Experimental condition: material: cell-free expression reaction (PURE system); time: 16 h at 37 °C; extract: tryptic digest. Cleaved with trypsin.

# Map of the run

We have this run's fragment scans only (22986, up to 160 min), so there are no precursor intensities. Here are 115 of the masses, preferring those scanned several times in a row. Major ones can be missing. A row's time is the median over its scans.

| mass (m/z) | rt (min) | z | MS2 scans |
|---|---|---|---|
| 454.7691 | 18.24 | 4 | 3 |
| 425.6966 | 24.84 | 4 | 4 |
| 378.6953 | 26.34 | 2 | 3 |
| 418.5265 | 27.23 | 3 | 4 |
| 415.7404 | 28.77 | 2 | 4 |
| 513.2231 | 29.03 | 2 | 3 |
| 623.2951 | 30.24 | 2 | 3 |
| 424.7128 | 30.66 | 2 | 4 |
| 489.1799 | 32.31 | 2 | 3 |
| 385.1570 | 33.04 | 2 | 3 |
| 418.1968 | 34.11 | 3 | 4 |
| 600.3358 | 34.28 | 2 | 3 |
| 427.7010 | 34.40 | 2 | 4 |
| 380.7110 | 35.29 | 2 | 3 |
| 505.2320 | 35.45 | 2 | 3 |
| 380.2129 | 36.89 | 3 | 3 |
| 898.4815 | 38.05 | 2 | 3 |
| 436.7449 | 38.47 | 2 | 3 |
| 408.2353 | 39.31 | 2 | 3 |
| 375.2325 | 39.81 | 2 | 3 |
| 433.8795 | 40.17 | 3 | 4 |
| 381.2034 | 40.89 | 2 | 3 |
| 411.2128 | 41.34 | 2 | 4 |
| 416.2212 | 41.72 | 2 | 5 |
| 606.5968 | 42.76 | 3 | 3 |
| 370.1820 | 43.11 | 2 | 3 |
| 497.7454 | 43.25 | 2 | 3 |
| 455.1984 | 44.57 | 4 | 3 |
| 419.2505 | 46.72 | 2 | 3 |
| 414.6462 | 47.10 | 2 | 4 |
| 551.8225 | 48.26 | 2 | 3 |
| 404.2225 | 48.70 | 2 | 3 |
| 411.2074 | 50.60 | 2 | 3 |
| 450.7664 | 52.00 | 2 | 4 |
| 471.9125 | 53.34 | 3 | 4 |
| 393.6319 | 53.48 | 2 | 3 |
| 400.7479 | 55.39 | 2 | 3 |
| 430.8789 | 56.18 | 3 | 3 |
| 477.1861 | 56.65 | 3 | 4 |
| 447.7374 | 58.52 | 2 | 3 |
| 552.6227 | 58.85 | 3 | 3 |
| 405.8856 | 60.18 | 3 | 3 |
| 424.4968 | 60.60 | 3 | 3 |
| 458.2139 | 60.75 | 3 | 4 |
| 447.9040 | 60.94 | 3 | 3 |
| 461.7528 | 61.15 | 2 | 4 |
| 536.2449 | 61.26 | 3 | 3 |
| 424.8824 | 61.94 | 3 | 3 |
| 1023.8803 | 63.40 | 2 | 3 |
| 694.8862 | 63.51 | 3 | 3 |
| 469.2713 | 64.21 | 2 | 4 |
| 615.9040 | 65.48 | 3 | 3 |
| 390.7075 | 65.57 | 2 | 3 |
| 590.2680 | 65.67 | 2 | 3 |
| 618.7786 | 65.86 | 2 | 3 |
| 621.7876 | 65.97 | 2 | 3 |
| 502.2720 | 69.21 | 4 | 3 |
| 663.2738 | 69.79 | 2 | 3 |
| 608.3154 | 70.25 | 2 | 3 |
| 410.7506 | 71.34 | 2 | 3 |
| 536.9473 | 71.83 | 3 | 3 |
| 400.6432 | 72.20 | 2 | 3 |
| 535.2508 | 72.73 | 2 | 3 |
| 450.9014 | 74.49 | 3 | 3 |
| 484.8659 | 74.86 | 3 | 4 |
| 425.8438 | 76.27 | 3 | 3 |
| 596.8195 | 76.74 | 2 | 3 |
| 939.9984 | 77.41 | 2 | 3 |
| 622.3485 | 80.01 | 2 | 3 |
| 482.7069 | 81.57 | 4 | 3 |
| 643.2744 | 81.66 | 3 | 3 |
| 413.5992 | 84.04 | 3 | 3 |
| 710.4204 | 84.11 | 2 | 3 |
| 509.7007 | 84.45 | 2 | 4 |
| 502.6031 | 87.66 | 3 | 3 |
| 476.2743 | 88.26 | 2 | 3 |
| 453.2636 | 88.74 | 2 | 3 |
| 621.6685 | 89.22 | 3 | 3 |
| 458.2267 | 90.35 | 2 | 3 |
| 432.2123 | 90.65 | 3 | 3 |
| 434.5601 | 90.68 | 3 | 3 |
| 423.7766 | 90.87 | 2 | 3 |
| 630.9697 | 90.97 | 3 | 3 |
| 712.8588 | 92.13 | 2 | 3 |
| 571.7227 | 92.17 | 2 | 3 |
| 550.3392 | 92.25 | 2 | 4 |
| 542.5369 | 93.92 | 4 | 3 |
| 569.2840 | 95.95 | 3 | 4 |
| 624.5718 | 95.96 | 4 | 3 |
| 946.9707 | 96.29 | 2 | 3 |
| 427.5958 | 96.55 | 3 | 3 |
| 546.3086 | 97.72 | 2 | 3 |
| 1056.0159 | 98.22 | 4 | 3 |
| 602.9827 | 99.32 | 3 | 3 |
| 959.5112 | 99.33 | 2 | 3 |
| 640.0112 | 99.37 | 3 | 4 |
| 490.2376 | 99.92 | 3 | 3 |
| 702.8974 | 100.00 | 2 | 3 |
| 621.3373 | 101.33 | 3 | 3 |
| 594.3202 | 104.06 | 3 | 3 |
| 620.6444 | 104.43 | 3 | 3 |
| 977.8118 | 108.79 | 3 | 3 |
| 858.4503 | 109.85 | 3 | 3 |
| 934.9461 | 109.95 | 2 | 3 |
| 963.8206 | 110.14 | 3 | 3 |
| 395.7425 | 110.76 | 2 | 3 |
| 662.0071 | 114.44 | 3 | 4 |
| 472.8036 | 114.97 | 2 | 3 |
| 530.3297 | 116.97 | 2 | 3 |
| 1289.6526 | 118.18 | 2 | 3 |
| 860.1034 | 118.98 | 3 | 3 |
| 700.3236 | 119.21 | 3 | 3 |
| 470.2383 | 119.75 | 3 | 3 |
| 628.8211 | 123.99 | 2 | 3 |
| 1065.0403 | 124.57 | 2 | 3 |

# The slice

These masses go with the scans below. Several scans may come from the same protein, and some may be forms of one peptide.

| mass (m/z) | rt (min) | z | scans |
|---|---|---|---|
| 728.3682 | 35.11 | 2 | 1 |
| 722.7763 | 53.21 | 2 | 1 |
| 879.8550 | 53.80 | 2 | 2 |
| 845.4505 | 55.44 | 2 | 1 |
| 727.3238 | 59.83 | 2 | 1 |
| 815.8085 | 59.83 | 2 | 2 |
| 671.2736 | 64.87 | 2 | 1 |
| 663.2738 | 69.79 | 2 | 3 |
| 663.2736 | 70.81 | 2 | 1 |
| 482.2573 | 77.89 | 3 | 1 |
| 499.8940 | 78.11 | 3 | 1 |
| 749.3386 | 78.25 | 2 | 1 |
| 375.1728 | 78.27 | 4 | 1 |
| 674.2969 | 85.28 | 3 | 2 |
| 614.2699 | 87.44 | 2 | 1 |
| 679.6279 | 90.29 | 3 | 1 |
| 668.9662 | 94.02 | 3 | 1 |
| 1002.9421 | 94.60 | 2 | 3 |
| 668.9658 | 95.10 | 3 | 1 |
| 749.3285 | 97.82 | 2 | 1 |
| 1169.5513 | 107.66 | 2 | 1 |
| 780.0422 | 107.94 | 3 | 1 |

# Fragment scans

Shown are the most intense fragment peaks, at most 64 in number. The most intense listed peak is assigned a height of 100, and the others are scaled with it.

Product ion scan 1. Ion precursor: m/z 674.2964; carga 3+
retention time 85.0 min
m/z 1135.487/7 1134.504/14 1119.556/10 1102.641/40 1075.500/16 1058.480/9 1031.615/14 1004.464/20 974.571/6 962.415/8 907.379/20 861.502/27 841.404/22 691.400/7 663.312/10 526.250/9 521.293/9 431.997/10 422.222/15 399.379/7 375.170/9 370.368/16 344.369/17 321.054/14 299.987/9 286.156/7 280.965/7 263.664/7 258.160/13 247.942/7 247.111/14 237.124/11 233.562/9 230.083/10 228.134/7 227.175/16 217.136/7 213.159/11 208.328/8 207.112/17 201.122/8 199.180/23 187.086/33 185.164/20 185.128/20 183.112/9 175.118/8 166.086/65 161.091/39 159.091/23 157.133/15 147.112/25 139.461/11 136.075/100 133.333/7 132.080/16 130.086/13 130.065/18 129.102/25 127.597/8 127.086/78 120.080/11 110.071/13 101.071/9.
Top candidate: VWAYGYM(ox)NIEDHSEYK (probable, 90%)
What each peak is: y(1) = 147.11 | y(4) = 526.25 | y(5) = 663.31 | y(7) = 907.38 | y(9) = 1134.50 | b(2) = 286.16 | y(1)-18 = 129.10 | y(1)-17 = 130.09 | a(2) = 258.16 | immonium H = 110.07 | immonium Y = 136.08 | immonium W = 159.09
Likely co-fragmented peptide: VM(ox)AGLGIAVVSTSK, 2+, precursor 674.88. Ions: b(2) = 247.11 | b(4) = 375.17 | y(4) = 422.22 | y(5) = 521.29 | y(7) = 691.40 | y(9) = 861.50 | y(11) = 1031.62 | y(12) = 1102.64

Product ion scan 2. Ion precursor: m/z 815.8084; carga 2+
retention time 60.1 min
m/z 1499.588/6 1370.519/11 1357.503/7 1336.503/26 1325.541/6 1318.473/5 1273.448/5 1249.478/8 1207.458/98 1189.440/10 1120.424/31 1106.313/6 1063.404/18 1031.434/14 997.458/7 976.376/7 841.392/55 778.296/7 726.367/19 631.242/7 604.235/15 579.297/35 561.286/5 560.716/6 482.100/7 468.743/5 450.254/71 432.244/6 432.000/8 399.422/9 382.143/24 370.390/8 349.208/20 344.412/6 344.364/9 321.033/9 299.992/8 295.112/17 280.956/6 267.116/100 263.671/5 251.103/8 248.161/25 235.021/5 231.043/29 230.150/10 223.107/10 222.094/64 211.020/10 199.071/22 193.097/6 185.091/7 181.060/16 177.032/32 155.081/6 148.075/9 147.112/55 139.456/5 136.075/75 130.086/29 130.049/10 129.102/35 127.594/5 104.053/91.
Top candidate: MYSC(gsh)DFETTTK (probable, 90%)
What each peak is: y(1) = 147.11 | y(2) = 248.16 | y(3) = 349.21 | y(4) = 450.25 | y(5) = 579.30 | y(6) = 726.37 | y(7) = 841.39 | y(8) = 1249.48 | y(9) = 1336.50 | y(10) = 1499.59 | b(2) = 295.11 | b(3) = 382.14 | y(1)-18 = 129.10 | y(1)-17 = 130.09 | y(2)-18 = 230.15 | y(4)-18 = 432.24 | y(5)-18 = 561.29 | y(9)-18 = 1318.47 | a(2) = 267.12 | internal YS-28 = 223.11 | internal YS = 251.10 | immonium M = 104.05 | immonium Y = 136.08

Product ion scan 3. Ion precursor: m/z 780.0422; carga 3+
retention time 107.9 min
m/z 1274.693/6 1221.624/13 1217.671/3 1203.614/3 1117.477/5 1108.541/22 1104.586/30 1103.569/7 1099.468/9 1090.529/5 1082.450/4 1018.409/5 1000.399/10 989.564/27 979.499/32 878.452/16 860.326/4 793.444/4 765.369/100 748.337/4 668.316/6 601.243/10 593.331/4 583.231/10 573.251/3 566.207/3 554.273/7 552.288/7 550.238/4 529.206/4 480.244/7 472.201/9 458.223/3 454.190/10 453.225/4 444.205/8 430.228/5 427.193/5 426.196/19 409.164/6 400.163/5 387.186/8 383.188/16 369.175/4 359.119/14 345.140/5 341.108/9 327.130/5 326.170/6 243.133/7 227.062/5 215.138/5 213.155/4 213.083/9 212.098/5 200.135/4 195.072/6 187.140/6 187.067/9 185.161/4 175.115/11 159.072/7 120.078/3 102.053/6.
Top candidate: EDNIEMQGTVLETLPNTMFR (confident, 99%)
What each peak is: y(3) = 453.23 | y(4) = 554.27 | y(5) = 668.32 | y(6) = 765.37 | y(6)^2 = 383.19 | y(7) = 878.45 | y(8) = 979.50 | y(9) = 1108.54 | y(10) = 1221.62 | b(3) = 359.12 | b(4) = 472.20 | b(5) = 601.24 | b(9) = 1018.41 | b(10) = 1117.48 | y(6)-17 = 748.34 | y(9)-18 = 1090.53 | y(10)-18 = 1203.61 | b(2)-18 = 227.06 | b(3)-18 = 341.11 | b(4)-18 = 454.19 | b(5)-18 = 583.23 | b(9)-18 = 1000.40 | b(10)-18 = 1099.47 | a(1) = 102.05 | a(4) = 444.21 | a(5) = 573.25 | internal TL = 215.14 | internal IE = 243.13 | immonium F = 120.08

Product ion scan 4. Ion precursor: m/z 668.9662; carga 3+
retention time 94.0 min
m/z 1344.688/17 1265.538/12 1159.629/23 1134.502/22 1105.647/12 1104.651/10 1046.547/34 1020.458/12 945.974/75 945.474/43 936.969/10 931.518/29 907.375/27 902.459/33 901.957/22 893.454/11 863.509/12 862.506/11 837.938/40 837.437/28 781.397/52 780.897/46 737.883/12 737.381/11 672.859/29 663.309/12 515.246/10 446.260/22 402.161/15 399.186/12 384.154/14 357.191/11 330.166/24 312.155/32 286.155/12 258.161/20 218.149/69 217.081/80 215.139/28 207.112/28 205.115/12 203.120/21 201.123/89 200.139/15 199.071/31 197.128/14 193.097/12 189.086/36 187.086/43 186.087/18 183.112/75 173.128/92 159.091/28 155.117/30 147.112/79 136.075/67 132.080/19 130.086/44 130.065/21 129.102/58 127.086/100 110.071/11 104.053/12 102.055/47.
Relative to scan 1, the neutral mass is about 15.99 Da lighter. Shared peaks include that scan's b(2), y(1), y(5), y(7) and y(9).
Top candidate: VWAYGYMNIEDHSEYK (confident, 99%)
What each peak is: y(1) = 147.11 | y(5) = 663.31 | y(7) = 907.38 | y(8) = 1020.46 | y(9) = 1134.50 | y(10) = 1265.54 | b(2) = 286.16 | b(3) = 357.19 | y(1)-18 = 129.10 | y(1)-17 = 130.09 | a(2) = 258.16 | immonium E = 102.06 | immonium M = 104.05 | immonium H = 110.07 | immonium Y = 136.08 | immonium W = 159.09
Likely co-fragmented peptide: ISELSEGQIDTLRDEVAK, 3+, precursor 668.35. Ions: b(2) = 201.12 | y(2) = 218.15 | b(3) = 330.17 | y(4) = 446.26 | y(8) = 931.52 | y(9) = 1046.55 | y(10) = 1159.63

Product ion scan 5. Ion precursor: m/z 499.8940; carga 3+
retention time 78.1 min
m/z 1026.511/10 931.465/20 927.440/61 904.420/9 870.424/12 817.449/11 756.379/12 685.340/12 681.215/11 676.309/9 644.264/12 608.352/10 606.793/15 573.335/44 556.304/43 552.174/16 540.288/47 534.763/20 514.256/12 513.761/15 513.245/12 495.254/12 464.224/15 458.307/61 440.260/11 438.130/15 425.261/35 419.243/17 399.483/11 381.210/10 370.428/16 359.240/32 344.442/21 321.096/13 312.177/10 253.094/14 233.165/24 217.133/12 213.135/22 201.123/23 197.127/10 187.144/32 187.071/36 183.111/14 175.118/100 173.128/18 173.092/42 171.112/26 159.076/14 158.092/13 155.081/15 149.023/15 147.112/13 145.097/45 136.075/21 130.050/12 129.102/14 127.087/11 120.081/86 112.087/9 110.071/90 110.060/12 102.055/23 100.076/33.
Top candidate: VRENEPFDVALR plus an iron(III) ion in place of three protons (+52.911 Da), site not determined (probable, 90%)
What each peak is: y(1) = 175.12 | y(3) = 359.24 | y(4) = 458.31 | y(5) = 573.34 | y(7) = 817.45 | b(3) = 438.13 | b(4) = 552.17 | b(5) = 681.22 | y(1)-17 = 158.09 | y(5)-17 = 556.30 | b(2)-17^2 = 120.08 | immonium E = 102.06 | immonium R-17 = 112.09

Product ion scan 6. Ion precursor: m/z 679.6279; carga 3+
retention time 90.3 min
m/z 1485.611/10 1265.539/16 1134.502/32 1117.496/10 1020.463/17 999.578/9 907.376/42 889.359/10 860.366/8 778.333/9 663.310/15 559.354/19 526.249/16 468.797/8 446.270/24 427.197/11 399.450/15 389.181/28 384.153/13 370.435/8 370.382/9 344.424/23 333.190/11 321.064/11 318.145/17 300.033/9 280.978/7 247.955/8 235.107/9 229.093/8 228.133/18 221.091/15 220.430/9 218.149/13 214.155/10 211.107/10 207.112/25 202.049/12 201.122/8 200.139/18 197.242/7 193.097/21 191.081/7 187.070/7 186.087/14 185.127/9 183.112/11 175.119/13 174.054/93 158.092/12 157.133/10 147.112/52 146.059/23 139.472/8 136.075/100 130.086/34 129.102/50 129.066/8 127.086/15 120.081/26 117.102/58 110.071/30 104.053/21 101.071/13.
Against scan 4, the neutral mass is about 31.99 Da heavier. Shared peaks include that scan's y(1), y(5), y(7), y(8), y(9) and y(10). Shifted by that mass: that scan's b(2) to 318.15, b(3) to 389.18.
Top candidate: VW(diox)AYGYMNIEDHSEYK (probable, 90%)
What each peak is: y(1) = 147.11 | y(4) = 526.25 | y(5) = 663.31 | y(6) = 778.33 | y(7) = 907.38 | y(8) = 1020.46 | y(9) = 1134.50 | y(10) = 1265.54 | y(14)^2 = 860.37 | b(2) = 318.15 | b(3) = 389.18 | y(1)-18 = 129.10 | y(1)-17 = 130.09 | y(3)-18^2 = 211.11 | y(7)-18 = 889.36 | internal YGY = 384.15 | immonium M = 104.05 | immonium H = 110.07 | immonium Y = 136.08

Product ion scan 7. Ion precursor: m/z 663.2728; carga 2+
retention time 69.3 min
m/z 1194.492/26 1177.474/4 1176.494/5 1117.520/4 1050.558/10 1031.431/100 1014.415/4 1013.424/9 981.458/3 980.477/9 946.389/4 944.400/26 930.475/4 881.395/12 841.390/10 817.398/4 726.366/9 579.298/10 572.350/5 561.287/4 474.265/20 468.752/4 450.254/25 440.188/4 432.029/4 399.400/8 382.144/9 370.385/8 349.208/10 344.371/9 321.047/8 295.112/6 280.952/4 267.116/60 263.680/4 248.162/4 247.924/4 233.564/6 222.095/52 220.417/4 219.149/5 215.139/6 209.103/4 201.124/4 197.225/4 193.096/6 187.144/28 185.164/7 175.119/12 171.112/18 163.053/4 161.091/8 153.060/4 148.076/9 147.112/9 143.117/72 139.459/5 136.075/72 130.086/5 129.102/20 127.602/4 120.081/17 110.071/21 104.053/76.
Against scan 2, this peptide measures about 305.07 Da lighter. Shared peaks include that scan's b(3), y(1), y(2), y(3), y(4), y(5), y(6) and y(7). Shifted by that mass: that scan's y(8) to 944.40, y(9) to 1031.43, y(10) to 1194.49.
Top candidate: MYSCDFETTTK (confident, 99%)
What each peak is: y(1) = 147.11 | y(2) = 248.16 | y(3) = 349.21 | y(4) = 450.25 | y(5) = 579.30 | y(6) = 726.37 | y(7) = 841.39 | y(8) = 944.40 | y(9) = 1031.43 | y(10) = 1194.49 | b(2) = 295.11 | b(3) = 382.14 | y(1)-18 = 129.10 | y(1)-17 = 130.09 | y(5)-18 = 561.29 | y(9)-18 = 1013.42 | y(9)-17 = 1014.42 | y(10)-18 = 1176.49 | y(10)-17 = 1177.47 | a(2) = 267.12 | immonium M = 104.05 | immonium F = 120.08 | immonium Y = 136.08

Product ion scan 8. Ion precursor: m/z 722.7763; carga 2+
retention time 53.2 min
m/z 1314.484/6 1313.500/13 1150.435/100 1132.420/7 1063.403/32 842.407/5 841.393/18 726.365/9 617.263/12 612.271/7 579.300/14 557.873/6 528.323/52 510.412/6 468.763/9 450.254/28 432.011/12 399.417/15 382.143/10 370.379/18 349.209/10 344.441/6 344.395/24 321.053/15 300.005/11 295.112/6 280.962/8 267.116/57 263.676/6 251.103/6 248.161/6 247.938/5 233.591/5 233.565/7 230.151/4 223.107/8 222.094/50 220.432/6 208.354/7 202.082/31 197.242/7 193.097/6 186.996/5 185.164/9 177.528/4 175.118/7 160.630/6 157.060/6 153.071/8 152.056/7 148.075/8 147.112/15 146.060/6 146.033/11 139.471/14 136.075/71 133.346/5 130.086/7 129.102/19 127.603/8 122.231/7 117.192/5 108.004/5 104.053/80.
Relative to scan 7, the neutral mass is about 119.01 Da heavier. The peaks in common include scan 7's b(3), y(1), y(2), y(3), y(4), y(5), y(6) and y(7). Moved by the same mass: scan 7's y(8) to 1063.40, y(9) to 1150.44, y(10) to 1313.50.
Top candidate: MYSC(cys)DFETTTK (probable, 90%)
What each peak is: y(1) = 147.11 | y(2) = 248.16 | y(3) = 349.21 | y(4) = 450.25 | y(5) = 579.30 | y(6) = 726.37 | y(7) = 841.39 | y(8) = 1063.40 | y(9) = 1150.44 | y(10) = 1313.50 | b(2) = 295.11 | b(3) = 382.14 | y(1)-18 = 129.10 | y(1)-17 = 130.09 | y(2)-18 = 230.15 | y(9)-18 = 1132.42 | a(2) = 267.12 | internal YS-28 = 223.11 | internal YS = 251.10 | immonium M = 104.05 | immonium Y = 136.08

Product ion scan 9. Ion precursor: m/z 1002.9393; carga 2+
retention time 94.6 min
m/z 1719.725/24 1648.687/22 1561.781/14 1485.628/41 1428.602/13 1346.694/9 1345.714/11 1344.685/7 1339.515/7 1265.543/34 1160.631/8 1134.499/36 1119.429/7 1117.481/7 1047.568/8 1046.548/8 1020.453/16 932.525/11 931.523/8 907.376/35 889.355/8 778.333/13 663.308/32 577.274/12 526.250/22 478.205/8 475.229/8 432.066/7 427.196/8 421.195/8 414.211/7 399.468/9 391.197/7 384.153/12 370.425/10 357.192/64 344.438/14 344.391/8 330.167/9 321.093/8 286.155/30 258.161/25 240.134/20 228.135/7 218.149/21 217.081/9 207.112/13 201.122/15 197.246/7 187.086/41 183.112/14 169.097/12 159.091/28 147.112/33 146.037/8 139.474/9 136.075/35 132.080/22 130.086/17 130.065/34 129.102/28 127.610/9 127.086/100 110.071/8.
The same neutral mass as scan 4, at another charge. The peaks in common include that scan's b(2), b(3), y(1), y(5), y(7), y(8), y(9) and y(10).
Top candidate: VWAYGYMNIEDHSEYK (confident, 99%)
What each peak is: y(1) = 147.11 | y(4) = 526.25 | y(5) = 663.31 | y(6) = 778.33 | y(7) = 907.38 | y(8) = 1020.45 | y(9) = 1134.50 | y(10) = 1265.54 | y(11) = 1428.60 | y(12) = 1485.63 | y(13) = 1648.69 | y(14) = 1719.73 | b(2) = 286.16 | b(3) = 357.19 | b(5) = 577.27 | y(1)-18 = 129.10 | y(1)-17 = 130.09 | y(9)-17 = 1117.48 | a(2) = 258.16 | internal SE = 217.08 | internal NI = 228.14 | internal YGY = 384.15 | internal WAYG = 478.21 | immonium H = 110.07 | immonium Y = 136.08 | immonium W = 159.09

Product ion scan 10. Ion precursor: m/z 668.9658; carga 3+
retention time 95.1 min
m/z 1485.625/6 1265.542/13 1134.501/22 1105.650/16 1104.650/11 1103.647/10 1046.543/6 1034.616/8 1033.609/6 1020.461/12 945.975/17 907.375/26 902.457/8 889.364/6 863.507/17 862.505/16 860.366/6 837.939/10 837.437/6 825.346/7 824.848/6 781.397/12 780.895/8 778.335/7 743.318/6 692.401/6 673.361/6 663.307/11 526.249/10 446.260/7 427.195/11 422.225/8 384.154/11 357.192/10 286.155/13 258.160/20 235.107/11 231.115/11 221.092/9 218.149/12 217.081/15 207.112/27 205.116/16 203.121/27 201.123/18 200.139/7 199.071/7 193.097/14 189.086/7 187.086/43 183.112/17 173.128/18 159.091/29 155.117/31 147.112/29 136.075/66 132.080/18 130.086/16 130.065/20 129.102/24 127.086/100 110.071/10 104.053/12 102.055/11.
Same precursor as scan 4. Recurring here: scan 4's b(2), b(3), y(1), y(5), y(7), y(8), y(9) and y(10).
Top candidate: VWAYGYMNIEDHSEYK (confident, 99%)
What each peak is: y(1) = 147.11 | y(4) = 526.25 | y(5) = 663.31 | y(6) = 778.34 | y(7) = 907.38 | y(8) = 1020.46 | y(9) = 1134.50 | y(10) = 1265.54 | y(12) = 1485.63 | y(12)^2 = 743.32 | y(13)^2 = 824.85 | y(14)^2 = 860.37 | b(2) = 286.16 | b(3) = 357.19 | y(1)-18 = 129.10 | y(1)-17 = 130.09 | y(7)-18 = 889.36 | a(2) = 258.16 | internal YGY = 384.15 | immonium E = 102.06 | immonium M = 104.05 | immonium H = 110.07 | immonium Y = 136.08 | immonium W = 159.09 | y(13)^2 13C = 825.35

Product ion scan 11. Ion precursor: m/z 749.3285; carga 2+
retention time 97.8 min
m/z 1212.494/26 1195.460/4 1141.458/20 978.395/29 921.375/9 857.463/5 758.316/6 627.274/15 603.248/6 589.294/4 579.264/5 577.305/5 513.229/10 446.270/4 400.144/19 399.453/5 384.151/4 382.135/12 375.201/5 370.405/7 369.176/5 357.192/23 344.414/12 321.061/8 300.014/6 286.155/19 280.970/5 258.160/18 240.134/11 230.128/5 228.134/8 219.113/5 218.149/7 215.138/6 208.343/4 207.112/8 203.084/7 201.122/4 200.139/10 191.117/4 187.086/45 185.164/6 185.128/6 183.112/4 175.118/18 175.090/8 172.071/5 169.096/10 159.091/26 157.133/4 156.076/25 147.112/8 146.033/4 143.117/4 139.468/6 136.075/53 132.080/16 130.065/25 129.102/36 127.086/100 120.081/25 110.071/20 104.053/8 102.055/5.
Compared with scan 9, this peptide measures about 507.22 Da lighter. The peaks in common include scan 9's b(2) and b(3). Shifted by that mass: scan 9's y(7) to 400.14 (y(3) here), y(8) to 513.23 (y(4) here), y(9) to 627.27 (y(5) here), y(10) to 758.32 (y(6) here), y(11) to 921.38 (y(7) here).
Top candidate: VWAYGYMNIEDH (confident, 99%)
What each peak is: y(1) = 156.08 | y(3) = 400.14 | y(4) = 513.23 | y(5) = 627.27 | y(6) = 758.32 | y(7) = 921.38 | y(8) = 978.40 | y(9) = 1141.46 | y(10) = 1212.49 | b(2) = 286.16 | b(3) = 357.19 | y(3)-18 = 382.14 | y(10)-17 = 1195.46 | a(2) = 258.16 | internal NI-28 = 200.14 | internal NI = 228.13 | immonium E = 102.06 | immonium M = 104.05 | immonium H = 110.07 | immonium Y = 136.08 | immonium W = 159.09

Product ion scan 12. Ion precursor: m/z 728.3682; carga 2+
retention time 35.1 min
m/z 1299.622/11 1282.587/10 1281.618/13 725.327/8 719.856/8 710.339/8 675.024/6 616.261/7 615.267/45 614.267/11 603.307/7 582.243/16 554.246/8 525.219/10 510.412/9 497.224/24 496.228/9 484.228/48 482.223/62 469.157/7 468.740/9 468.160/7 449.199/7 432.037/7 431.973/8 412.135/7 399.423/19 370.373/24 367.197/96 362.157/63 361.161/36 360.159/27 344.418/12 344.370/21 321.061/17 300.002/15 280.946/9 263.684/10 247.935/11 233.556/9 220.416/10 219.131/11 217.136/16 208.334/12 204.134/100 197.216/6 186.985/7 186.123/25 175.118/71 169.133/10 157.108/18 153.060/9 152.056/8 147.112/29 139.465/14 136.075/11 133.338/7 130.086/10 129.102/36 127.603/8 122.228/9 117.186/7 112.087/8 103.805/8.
Top candidate: REFYEKPTTER (probable, 90%)
What each peak is: y(1) = 175.12 | y(5) = 603.31 | y(10) = 1299.62 | b(5) = 725.33 | b(10) = 1281.62 | y(1)-18 = 157.11 | y(10)-17 = 1282.59 | p-17^2 = 719.86 | immonium R-17 = 112.09 | immonium Y = 136.08

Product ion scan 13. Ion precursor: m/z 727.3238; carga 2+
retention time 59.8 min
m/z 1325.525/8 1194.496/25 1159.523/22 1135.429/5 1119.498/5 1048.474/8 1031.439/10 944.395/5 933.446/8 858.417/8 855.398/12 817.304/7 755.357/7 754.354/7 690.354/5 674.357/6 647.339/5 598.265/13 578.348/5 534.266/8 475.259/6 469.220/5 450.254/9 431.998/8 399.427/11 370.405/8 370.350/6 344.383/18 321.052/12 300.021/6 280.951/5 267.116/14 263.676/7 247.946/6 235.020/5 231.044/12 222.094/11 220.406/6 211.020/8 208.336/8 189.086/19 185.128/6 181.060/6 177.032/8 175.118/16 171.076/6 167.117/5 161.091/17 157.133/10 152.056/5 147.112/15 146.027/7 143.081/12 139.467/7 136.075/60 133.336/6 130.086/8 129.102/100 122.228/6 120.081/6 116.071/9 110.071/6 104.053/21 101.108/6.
Compared with scan 7, the neutral mass is about 128.10 Da heavier. Recurring here: scan 7's y(1), y(4), y(8), y(9) and y(10).
Top candidate: KMYSCDFETTTK (confident, 99%)
What each peak is: y(1) = 147.11 | y(4) = 450.25 | y(8) = 944.40 | y(9) = 1031.44 | y(10) = 1194.50 | y(11) = 1325.53 | y(1)-18 = 129.10 | y(1)-17 = 130.09 | a(1) = 101.11 | immonium M = 104.05 | immonium F = 120.08 | immonium Y = 136.08

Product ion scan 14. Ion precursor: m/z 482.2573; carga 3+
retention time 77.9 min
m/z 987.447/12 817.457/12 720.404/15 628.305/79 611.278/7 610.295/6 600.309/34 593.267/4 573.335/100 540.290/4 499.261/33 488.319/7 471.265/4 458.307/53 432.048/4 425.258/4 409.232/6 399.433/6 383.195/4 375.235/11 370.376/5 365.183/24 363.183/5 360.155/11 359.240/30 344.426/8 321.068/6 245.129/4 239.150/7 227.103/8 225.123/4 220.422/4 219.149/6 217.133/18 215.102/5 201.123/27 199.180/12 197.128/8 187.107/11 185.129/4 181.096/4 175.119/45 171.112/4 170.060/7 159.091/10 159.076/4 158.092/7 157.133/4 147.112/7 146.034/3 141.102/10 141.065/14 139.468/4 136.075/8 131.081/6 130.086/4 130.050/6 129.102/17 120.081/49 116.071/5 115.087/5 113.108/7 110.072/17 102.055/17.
Relative to scan 5, this peptide measures about 52.91 Da lighter. The peaks in common include that scan's y(1), y(3), y(4), y(5) and y(7). Moved by the same mass: scan 5's b(4) to 499.26, b(5) to 628.31.
Top candidate: VRENEPFDVALR (confident, 99%)
What each peak is: y(1) = 175.12 | y(3) = 359.24 | y(4) = 458.31 | y(5) = 573.34 | y(6) = 720.40 | y(7) = 817.46 | y(7)^2 = 409.23 | b(4) = 499.26 | b(5) = 628.31 | b(6)^2 = 363.18 | b(8) = 987.45 | y(1)-17 = 158.09 | b(2)-17 = 239.15 | b(2)-17^2 = 120.08 | b(5)-18 = 610.30 | b(5)-17 = 611.28 | a(4) = 471.27 | a(5) = 600.31 | internal AL-28 = 157.13 | internal VA = 171.11 | internal AL = 185.13 | internal DV-28 = 187.11 | internal DV = 215.10 | internal PF-28 = 217.13 | internal EP = 227.10 | internal PF = 245.13 | internal PFD = 360.16 | immonium E = 102.06

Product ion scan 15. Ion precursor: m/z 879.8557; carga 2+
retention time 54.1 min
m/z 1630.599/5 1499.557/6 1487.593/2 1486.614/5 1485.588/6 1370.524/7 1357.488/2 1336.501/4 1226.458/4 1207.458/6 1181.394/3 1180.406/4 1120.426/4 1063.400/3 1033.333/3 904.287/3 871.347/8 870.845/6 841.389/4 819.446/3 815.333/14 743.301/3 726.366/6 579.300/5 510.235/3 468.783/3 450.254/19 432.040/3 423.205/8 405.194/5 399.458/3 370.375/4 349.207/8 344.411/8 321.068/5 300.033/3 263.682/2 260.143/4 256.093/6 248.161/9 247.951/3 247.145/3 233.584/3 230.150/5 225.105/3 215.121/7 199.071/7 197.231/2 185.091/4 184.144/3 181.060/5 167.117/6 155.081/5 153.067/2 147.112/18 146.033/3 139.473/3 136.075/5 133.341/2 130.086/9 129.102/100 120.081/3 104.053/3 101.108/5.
Against scan 2, this peptide measures about 128.09 Da heavier. Recurring here: scan 2's y(2), y(3), y(4), y(5), y(6), y(7), y(9) and y(10). Moved by the same mass: that scan's b(2) to 423.21 (b(3) here), b(3) to 510.24 (b(4) here).
Top candidate: KMYSC(gsh)DFETTTK (probable, 90%)
What each peak is: y(1) = 147.11 | y(2) = 248.16 | y(3) = 349.21 | y(4) = 450.25 | y(5) = 579.30 | y(6) = 726.37 | y(7) = 841.39 | y(9) = 1336.50 | y(10) = 1499.56 | y(11) = 1630.60 | b(2) = 260.14 | b(3) = 423.21 | b(4) = 510.24 | b(6) = 1033.33 | b(7) = 1180.41 | y(1)-18 = 129.10 | y(1)-17 = 130.09 | y(2)-18 = 230.15 | b(3)-18 = 405.19 | a(1) = 101.11 | p-18^2 = 870.85 | p-17^2 = 871.35 | immonium M = 104.05 | immonium F = 120.08 | immonium Y = 136.08

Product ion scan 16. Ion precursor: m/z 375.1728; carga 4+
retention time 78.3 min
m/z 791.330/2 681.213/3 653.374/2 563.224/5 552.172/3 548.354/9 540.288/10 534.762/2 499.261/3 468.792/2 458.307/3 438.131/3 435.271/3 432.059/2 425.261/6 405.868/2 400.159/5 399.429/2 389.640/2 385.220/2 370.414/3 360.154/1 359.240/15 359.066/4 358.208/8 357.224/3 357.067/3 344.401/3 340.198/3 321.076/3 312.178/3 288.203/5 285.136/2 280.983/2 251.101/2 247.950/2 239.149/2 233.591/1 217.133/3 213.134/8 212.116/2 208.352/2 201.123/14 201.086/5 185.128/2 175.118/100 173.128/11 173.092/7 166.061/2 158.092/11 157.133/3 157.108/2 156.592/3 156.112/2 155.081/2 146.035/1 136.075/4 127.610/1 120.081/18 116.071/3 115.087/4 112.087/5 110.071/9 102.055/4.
The same neutral mass as scan 5, at another charge and at about the same time. The peaks in common include that scan's b(3), b(4), b(5), y(1), y(3) and y(4).
Top candidate: VRENEPFDVALR with an iron(III) ion in place of three protons (+52.911 Da) (unlocalised) (probable, 90%)
What each peak is: y(1) = 175.12 | y(2) = 288.20 | y(3) = 359.24 | y(4) = 458.31 | b(3) = 438.13 | b(4) = 552.17 | b(5) = 681.21 | b(6)^2 = 389.64 | y(1)-18 = 157.11 | y(1)-17 = 158.09 | b(2)-17 = 239.15 | b(2)-17^2 = 120.08 | internal AL-28 = 157.13 | internal AL = 185.13 | internal PFD = 360.15 | immonium E = 102.06 | immonium R-17 = 112.09

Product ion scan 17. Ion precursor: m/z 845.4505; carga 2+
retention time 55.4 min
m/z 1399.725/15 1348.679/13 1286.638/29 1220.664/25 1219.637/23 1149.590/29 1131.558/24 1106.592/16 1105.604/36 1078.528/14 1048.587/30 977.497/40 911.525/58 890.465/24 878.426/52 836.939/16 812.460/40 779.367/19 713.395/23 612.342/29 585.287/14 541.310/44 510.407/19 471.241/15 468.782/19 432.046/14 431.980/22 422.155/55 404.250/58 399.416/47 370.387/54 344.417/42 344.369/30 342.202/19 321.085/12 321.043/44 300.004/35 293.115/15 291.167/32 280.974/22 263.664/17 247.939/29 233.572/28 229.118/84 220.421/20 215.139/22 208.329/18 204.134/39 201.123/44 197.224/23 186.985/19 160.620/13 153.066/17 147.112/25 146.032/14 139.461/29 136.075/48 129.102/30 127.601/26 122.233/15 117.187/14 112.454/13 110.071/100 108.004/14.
Top candidate: VELENGHVVTAHISGK (confident, 99%)
What each peak is: y(1) = 147.11 | y(2) = 204.13 | y(3) = 291.17 | y(4) = 404.25 | y(5) = 541.31 | y(6) = 612.34 | y(7) = 713.40 | y(8) = 812.46 | y(9) = 911.53 | y(10) = 1048.59 | y(11) = 1105.60 | y(12) = 1219.64 | y(13) = 1348.68 | b(2) = 229.12 | b(3) = 342.20 | b(4) = 471.24 | b(5) = 585.29 | b(7) = 779.37 | b(8) = 878.43 | b(9) = 977.50 | b(11) = 1149.59 | b(12) = 1286.64 | b(13) = 1399.73 | y(1)-18 = 129.10 | b(11)-18 = 1131.56 | a(2) = 201.12 | p-17^2 = 836.94 | immonium H = 110.07

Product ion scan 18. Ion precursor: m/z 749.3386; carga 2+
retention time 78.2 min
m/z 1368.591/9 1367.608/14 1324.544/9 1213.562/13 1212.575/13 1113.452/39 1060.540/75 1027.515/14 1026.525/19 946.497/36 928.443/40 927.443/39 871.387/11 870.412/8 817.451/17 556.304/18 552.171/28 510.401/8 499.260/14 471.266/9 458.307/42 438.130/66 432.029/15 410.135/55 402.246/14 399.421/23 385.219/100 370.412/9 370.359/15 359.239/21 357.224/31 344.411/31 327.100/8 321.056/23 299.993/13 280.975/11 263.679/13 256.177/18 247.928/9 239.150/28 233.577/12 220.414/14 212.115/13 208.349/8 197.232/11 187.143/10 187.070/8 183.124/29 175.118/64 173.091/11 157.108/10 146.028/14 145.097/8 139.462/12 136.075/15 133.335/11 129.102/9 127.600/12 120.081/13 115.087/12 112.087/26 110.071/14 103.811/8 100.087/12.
Same neutral mass as scan 16, at another charge and at about the same time. The peaks in common include that scan's b(3), b(4), y(1), y(3) and y(4).
Top candidate: VRENEPFDVALR plus an iron(III) ion in place of three protons (+52.911 Da), site not determined (probable, 90%)
What each peak is: y(1) = 175.12 | y(3) = 359.24 | y(4) = 458.31 | y(7) = 817.45 | y(8) = 946.50 | y(9) = 1060.54 | b(2) = 256.18 | b(3) = 438.13 | b(4) = 552.17 | y(1)-18 = 157.11 | y(5)-17 = 556.30 | b(2)-17 = 239.15 | a(3) = 410.14 | immonium R-17 = 112.09 | immonium F = 120.08

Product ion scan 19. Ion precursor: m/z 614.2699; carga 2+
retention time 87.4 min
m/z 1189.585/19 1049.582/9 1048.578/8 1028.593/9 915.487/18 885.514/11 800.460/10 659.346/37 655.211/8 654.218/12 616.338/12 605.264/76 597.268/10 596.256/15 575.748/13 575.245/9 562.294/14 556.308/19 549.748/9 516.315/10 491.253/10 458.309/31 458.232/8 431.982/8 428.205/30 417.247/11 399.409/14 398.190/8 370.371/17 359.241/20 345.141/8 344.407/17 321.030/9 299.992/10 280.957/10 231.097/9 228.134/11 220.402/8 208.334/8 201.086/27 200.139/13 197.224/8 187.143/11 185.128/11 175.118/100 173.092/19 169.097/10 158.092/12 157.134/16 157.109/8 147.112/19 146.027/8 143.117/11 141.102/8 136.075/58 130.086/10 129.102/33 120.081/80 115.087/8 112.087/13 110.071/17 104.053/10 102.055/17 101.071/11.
Relative to scan 14, this peptide measures about 217.22 Da lighter. Recurring here: scan 14's y(1), y(3) and y(4).
Top candidate: ENEPFDVALR and a calcium ion in place of two protons (+37.947 Da), position not fixed by the fragments (probable, 90%)
What each peak is: y(1) = 175.12 | y(3) = 359.24 | y(4) = 458.31 | y(9)^2 = 549.75 | b(5) = 655.21 | y(1)-18 = 157.11 | y(1)-17 = 158.09 | y(5)-17 = 556.31 | a(1) = 102.06 | p-18^2 = 605.26 | immonium R-17 = 112.09 | immonium F = 120.08

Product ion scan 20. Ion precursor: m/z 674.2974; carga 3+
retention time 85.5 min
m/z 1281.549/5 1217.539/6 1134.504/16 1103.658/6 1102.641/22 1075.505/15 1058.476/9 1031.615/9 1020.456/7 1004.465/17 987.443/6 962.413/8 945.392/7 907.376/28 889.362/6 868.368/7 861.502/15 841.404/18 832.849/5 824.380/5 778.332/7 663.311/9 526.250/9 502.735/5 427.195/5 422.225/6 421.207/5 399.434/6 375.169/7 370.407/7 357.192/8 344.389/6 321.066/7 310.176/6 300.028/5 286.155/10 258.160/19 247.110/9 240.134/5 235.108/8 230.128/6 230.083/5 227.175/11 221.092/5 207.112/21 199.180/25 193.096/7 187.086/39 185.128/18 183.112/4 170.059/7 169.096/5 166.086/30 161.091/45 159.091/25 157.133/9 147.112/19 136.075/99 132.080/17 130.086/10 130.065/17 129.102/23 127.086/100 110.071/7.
The same precursor as scan 1. The peaks in common include that scan's b(2), y(1), y(4), y(5), y(7) and y(9).
Top candidate: VWAYGYM(ox)NIEDHSEYK (confident, 99%)
What each peak is: y(1) = 147.11 | y(2) = 310.18 | y(4) = 526.25 | y(5) = 663.31 | y(6) = 778.33 | y(7) = 907.38 | y(8) = 1020.46 | y(9) = 1134.50 | y(10) = 1281.55 | y(13)^2 = 832.85 | y(14)^2 = 868.37 | b(2) = 286.16 | b(3) = 357.19 | y(1)-18 = 129.10 | y(1)-17 = 130.09 | y(3)-18 = 421.21 | y(7)-18 = 889.36 | y(10)-64 = 1217.54 | a(2) = 258.16 | immonium H = 110.07 | immonium Y = 136.08 | immonium W = 159.09
Likely co-fragmented peptide: VM(ox)AGLGIAVVSTSK, 2+, precursor 674.88. Ions: b(2) = 247.11 | b(4) = 375.17 | y(4) = 422.23 | y(9) = 861.50 | y(11) = 1031.62 | y(12) = 1102.64

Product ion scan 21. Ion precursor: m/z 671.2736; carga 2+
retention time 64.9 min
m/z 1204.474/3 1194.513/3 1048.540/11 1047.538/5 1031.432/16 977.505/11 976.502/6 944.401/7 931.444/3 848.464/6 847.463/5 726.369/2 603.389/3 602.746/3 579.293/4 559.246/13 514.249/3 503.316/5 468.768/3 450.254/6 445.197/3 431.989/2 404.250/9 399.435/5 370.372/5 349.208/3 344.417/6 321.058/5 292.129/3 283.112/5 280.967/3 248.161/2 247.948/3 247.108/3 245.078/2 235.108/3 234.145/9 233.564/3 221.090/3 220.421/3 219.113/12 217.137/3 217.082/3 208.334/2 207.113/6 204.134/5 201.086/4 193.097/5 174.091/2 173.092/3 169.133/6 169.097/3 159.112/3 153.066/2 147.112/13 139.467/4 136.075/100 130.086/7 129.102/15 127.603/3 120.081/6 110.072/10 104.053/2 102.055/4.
Relative to scan 7, the neutral mass is about 16.00 Da heavier. The peaks in common include scan 7's y(2), y(3), y(4), y(5), y(6), y(8), y(9) and y(10).
Top candidate: M(ox)YSCDFETTTK (confident, 99%)
What each peak is: y(1) = 147.11 | y(2) = 248.16 | y(3) = 349.21 | y(4) = 450.25 | y(5) = 579.29 | y(6) = 726.37 | y(8) = 944.40 | y(9) = 1031.43 | y(10) = 1194.51 | y(1)-18 = 129.10 | y(1)-17 = 130.09 | b(2)-64 = 247.11 | a(2) = 283.11 | immonium E = 102.06 | immonium M = 104.05 | immonium F = 120.08 | immonium Y = 136.08

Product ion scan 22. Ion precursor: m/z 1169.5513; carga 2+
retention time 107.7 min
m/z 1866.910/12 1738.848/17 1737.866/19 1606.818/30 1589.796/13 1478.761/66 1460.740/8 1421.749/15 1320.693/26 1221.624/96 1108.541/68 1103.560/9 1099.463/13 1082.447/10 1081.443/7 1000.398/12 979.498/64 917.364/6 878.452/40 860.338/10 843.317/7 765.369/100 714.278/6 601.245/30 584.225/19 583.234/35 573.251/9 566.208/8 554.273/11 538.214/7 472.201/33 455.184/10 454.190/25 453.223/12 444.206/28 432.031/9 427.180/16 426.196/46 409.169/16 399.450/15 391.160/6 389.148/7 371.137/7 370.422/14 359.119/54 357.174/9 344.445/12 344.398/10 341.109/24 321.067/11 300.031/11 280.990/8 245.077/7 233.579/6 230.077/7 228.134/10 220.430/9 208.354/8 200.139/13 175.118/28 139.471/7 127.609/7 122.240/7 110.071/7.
Same neutral mass as scan 3, in a different charge state and at about the same time. Recurring here: scan 3's b(5), y(3), y(4), y(6), y(7), y(8), y(9) and y(10).
Top candidate: EDNIEMQGTVLETLPNTMFR (confident, 99%)
What each peak is: y(1) = 175.12 | y(3) = 453.22 | y(4) = 554.27 | y(6) = 765.37 | y(7) = 878.45 | y(8) = 979.50 | y(9) = 1108.54 | y(10) = 1221.62 | y(11) = 1320.69 | y(12) = 1421.75 | y(13) = 1478.76 | y(14) = 1606.82 | y(15) = 1737.87 | y(16) = 1866.91 | b(2) = 245.08 | b(3) = 359.12 | b(4) = 472.20 | b(5) = 601.25 | b(7) = 860.34 | b(8) = 917.36 | y(13)-18 = 1460.74 | y(14)-17 = 1589.80 | b(3)-18 = 341.11 | b(4)-18 = 454.19 | b(5)-18 = 583.23 | b(6)-18 = 714.28 | b(7)-17 = 843.32 | b(9)-18 = 1000.40 | b(10)-18 = 1099.46 | a(4) = 444.21 | a(5) = 573.25 | internal NI-28 = 200.14 | internal NI = 228.13 | internal DN = 230.08 | internal NIE = 357.17 | internal EMQ-18 = 371.14 | internal EMQ = 389.15

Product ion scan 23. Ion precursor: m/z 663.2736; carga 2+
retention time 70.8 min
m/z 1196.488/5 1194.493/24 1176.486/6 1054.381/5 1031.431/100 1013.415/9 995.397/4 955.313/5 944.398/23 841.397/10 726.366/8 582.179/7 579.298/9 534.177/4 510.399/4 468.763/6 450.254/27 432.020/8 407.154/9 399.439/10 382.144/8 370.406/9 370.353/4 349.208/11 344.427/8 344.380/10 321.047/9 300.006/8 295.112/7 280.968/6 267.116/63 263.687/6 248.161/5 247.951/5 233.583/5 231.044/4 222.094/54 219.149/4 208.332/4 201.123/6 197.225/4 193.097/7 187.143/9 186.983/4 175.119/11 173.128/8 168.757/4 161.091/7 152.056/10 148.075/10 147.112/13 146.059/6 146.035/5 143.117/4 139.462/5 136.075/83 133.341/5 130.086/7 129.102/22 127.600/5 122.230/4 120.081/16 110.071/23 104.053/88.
The same precursor as scan 7, but 2 min later. Recurring here: that scan's y(3), y(4), y(5), y(6), y(7), y(8), y(9) and y(10).
Top candidate: MYSCDFETTTK (confident, 99%)
What each peak is: y(1) = 147.11 | y(2) = 248.16 | y(3) = 349.21 | y(4) = 450.25 | y(5) = 579.30 | y(6) = 726.37 | y(7) = 841.40 | y(8) = 944.40 | y(9) = 1031.43 | y(10) = 1194.49 | b(2) = 295.11 | b(3) = 382.14 | y(1)-18 = 129.10 | y(1)-17 = 130.09 | y(9)-18 = 1013.42 | y(10)-18 = 1176.49 | b(5)-18 = 582.18 | a(2) = 267.12 | immonium M = 104.05 | immonium F = 120.08 | immonium Y = 136.08

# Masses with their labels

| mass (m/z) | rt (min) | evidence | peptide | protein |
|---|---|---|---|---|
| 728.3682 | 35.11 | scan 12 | REFYEKPTTER | rpsU |
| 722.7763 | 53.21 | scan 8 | MYSC(cys)DFETTTK | DNA polymerase (P03680) |
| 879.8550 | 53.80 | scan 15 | KMYSC(gsh)DFETTTK | DNA polymerase (P03680) |
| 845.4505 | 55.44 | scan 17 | VELENGHVVTAHISGK | infA |
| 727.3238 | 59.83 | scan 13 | KMYSCDFETTTK | DNA polymerase (P03680) |
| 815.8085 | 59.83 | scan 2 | MYSC(gsh)DFETTTK | DNA polymerase (P03680) |
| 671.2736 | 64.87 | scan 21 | M(ox)YSCDFETTTK | DNA polymerase (P03680) |
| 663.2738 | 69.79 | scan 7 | MYSCDFETTTK | DNA polymerase (P03680) |
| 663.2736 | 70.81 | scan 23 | MYSCDFETTTK | DNA polymerase (P03680) |
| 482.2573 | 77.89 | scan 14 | VRENEPFDVALR | rpsU |
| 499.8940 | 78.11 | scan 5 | VRENEPFDVALR, carrying an iron(III) ion in place of three protons (+52.911 Da) at an undetermined site | rpsU |
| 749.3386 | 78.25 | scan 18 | VRENEPFDVALR, carrying an iron(III) ion in place of three protons (+52.911 Da) at an undetermined site | rpsU |
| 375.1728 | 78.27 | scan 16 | VRENEPFDVALR with an iron(III) ion in place of three protons (+52.911 Da); the site is not settled | rpsU |
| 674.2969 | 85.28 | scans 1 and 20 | VWAYGYM(ox)NIEDHSEYK | DNA polymerase (P03680) |
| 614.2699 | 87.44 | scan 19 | ENEPFDVALR with a calcium ion in place of two protons (+37.947 Da) (unlocalised) | rpsU |
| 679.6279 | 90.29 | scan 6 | VW(diox)AYGYMNIEDHSEYK | DNA polymerase (P03680) |
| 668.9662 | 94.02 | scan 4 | VWAYGYMNIEDHSEYK | DNA polymerase (P03680) |
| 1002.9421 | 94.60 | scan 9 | VWAYGYMNIEDHSEYK | DNA polymerase (P03680) |
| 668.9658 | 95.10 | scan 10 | VWAYGYMNIEDHSEYK | DNA polymerase (P03680) |
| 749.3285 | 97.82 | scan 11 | VWAYGYMNIEDH | DNA polymerase (P03680) |
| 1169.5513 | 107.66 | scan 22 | EDNIEMQGTVLETLPNTMFR | infA |
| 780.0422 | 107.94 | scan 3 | EDNIEMQGTVLETLPNTMFR | infA |

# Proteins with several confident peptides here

- Scans 1, 2, 4, 6, 7, 8, 9, 10, 11, 13, 15, 20, 21 and 23: 4 peptides of DNA polymerase (2, P03680, Bacillus phage phi29). These scans cover residues 7-18 and 24-39 of its 575 residues.
- Scans 3, 17 and 22: 2 peptides of Translation initiation factor IF-1 (infA, P69224, Escherichia coli). These scans cover residues 4-39 of its 72 residues.
- Scans 5, 12, 14, 16, 18 and 19: 3 peptides of Small ribosomal subunit protein bS21 (rpsU, P68681, Escherichia coli). These scans cover residues 6-17 and 35-45 of its 71 residues.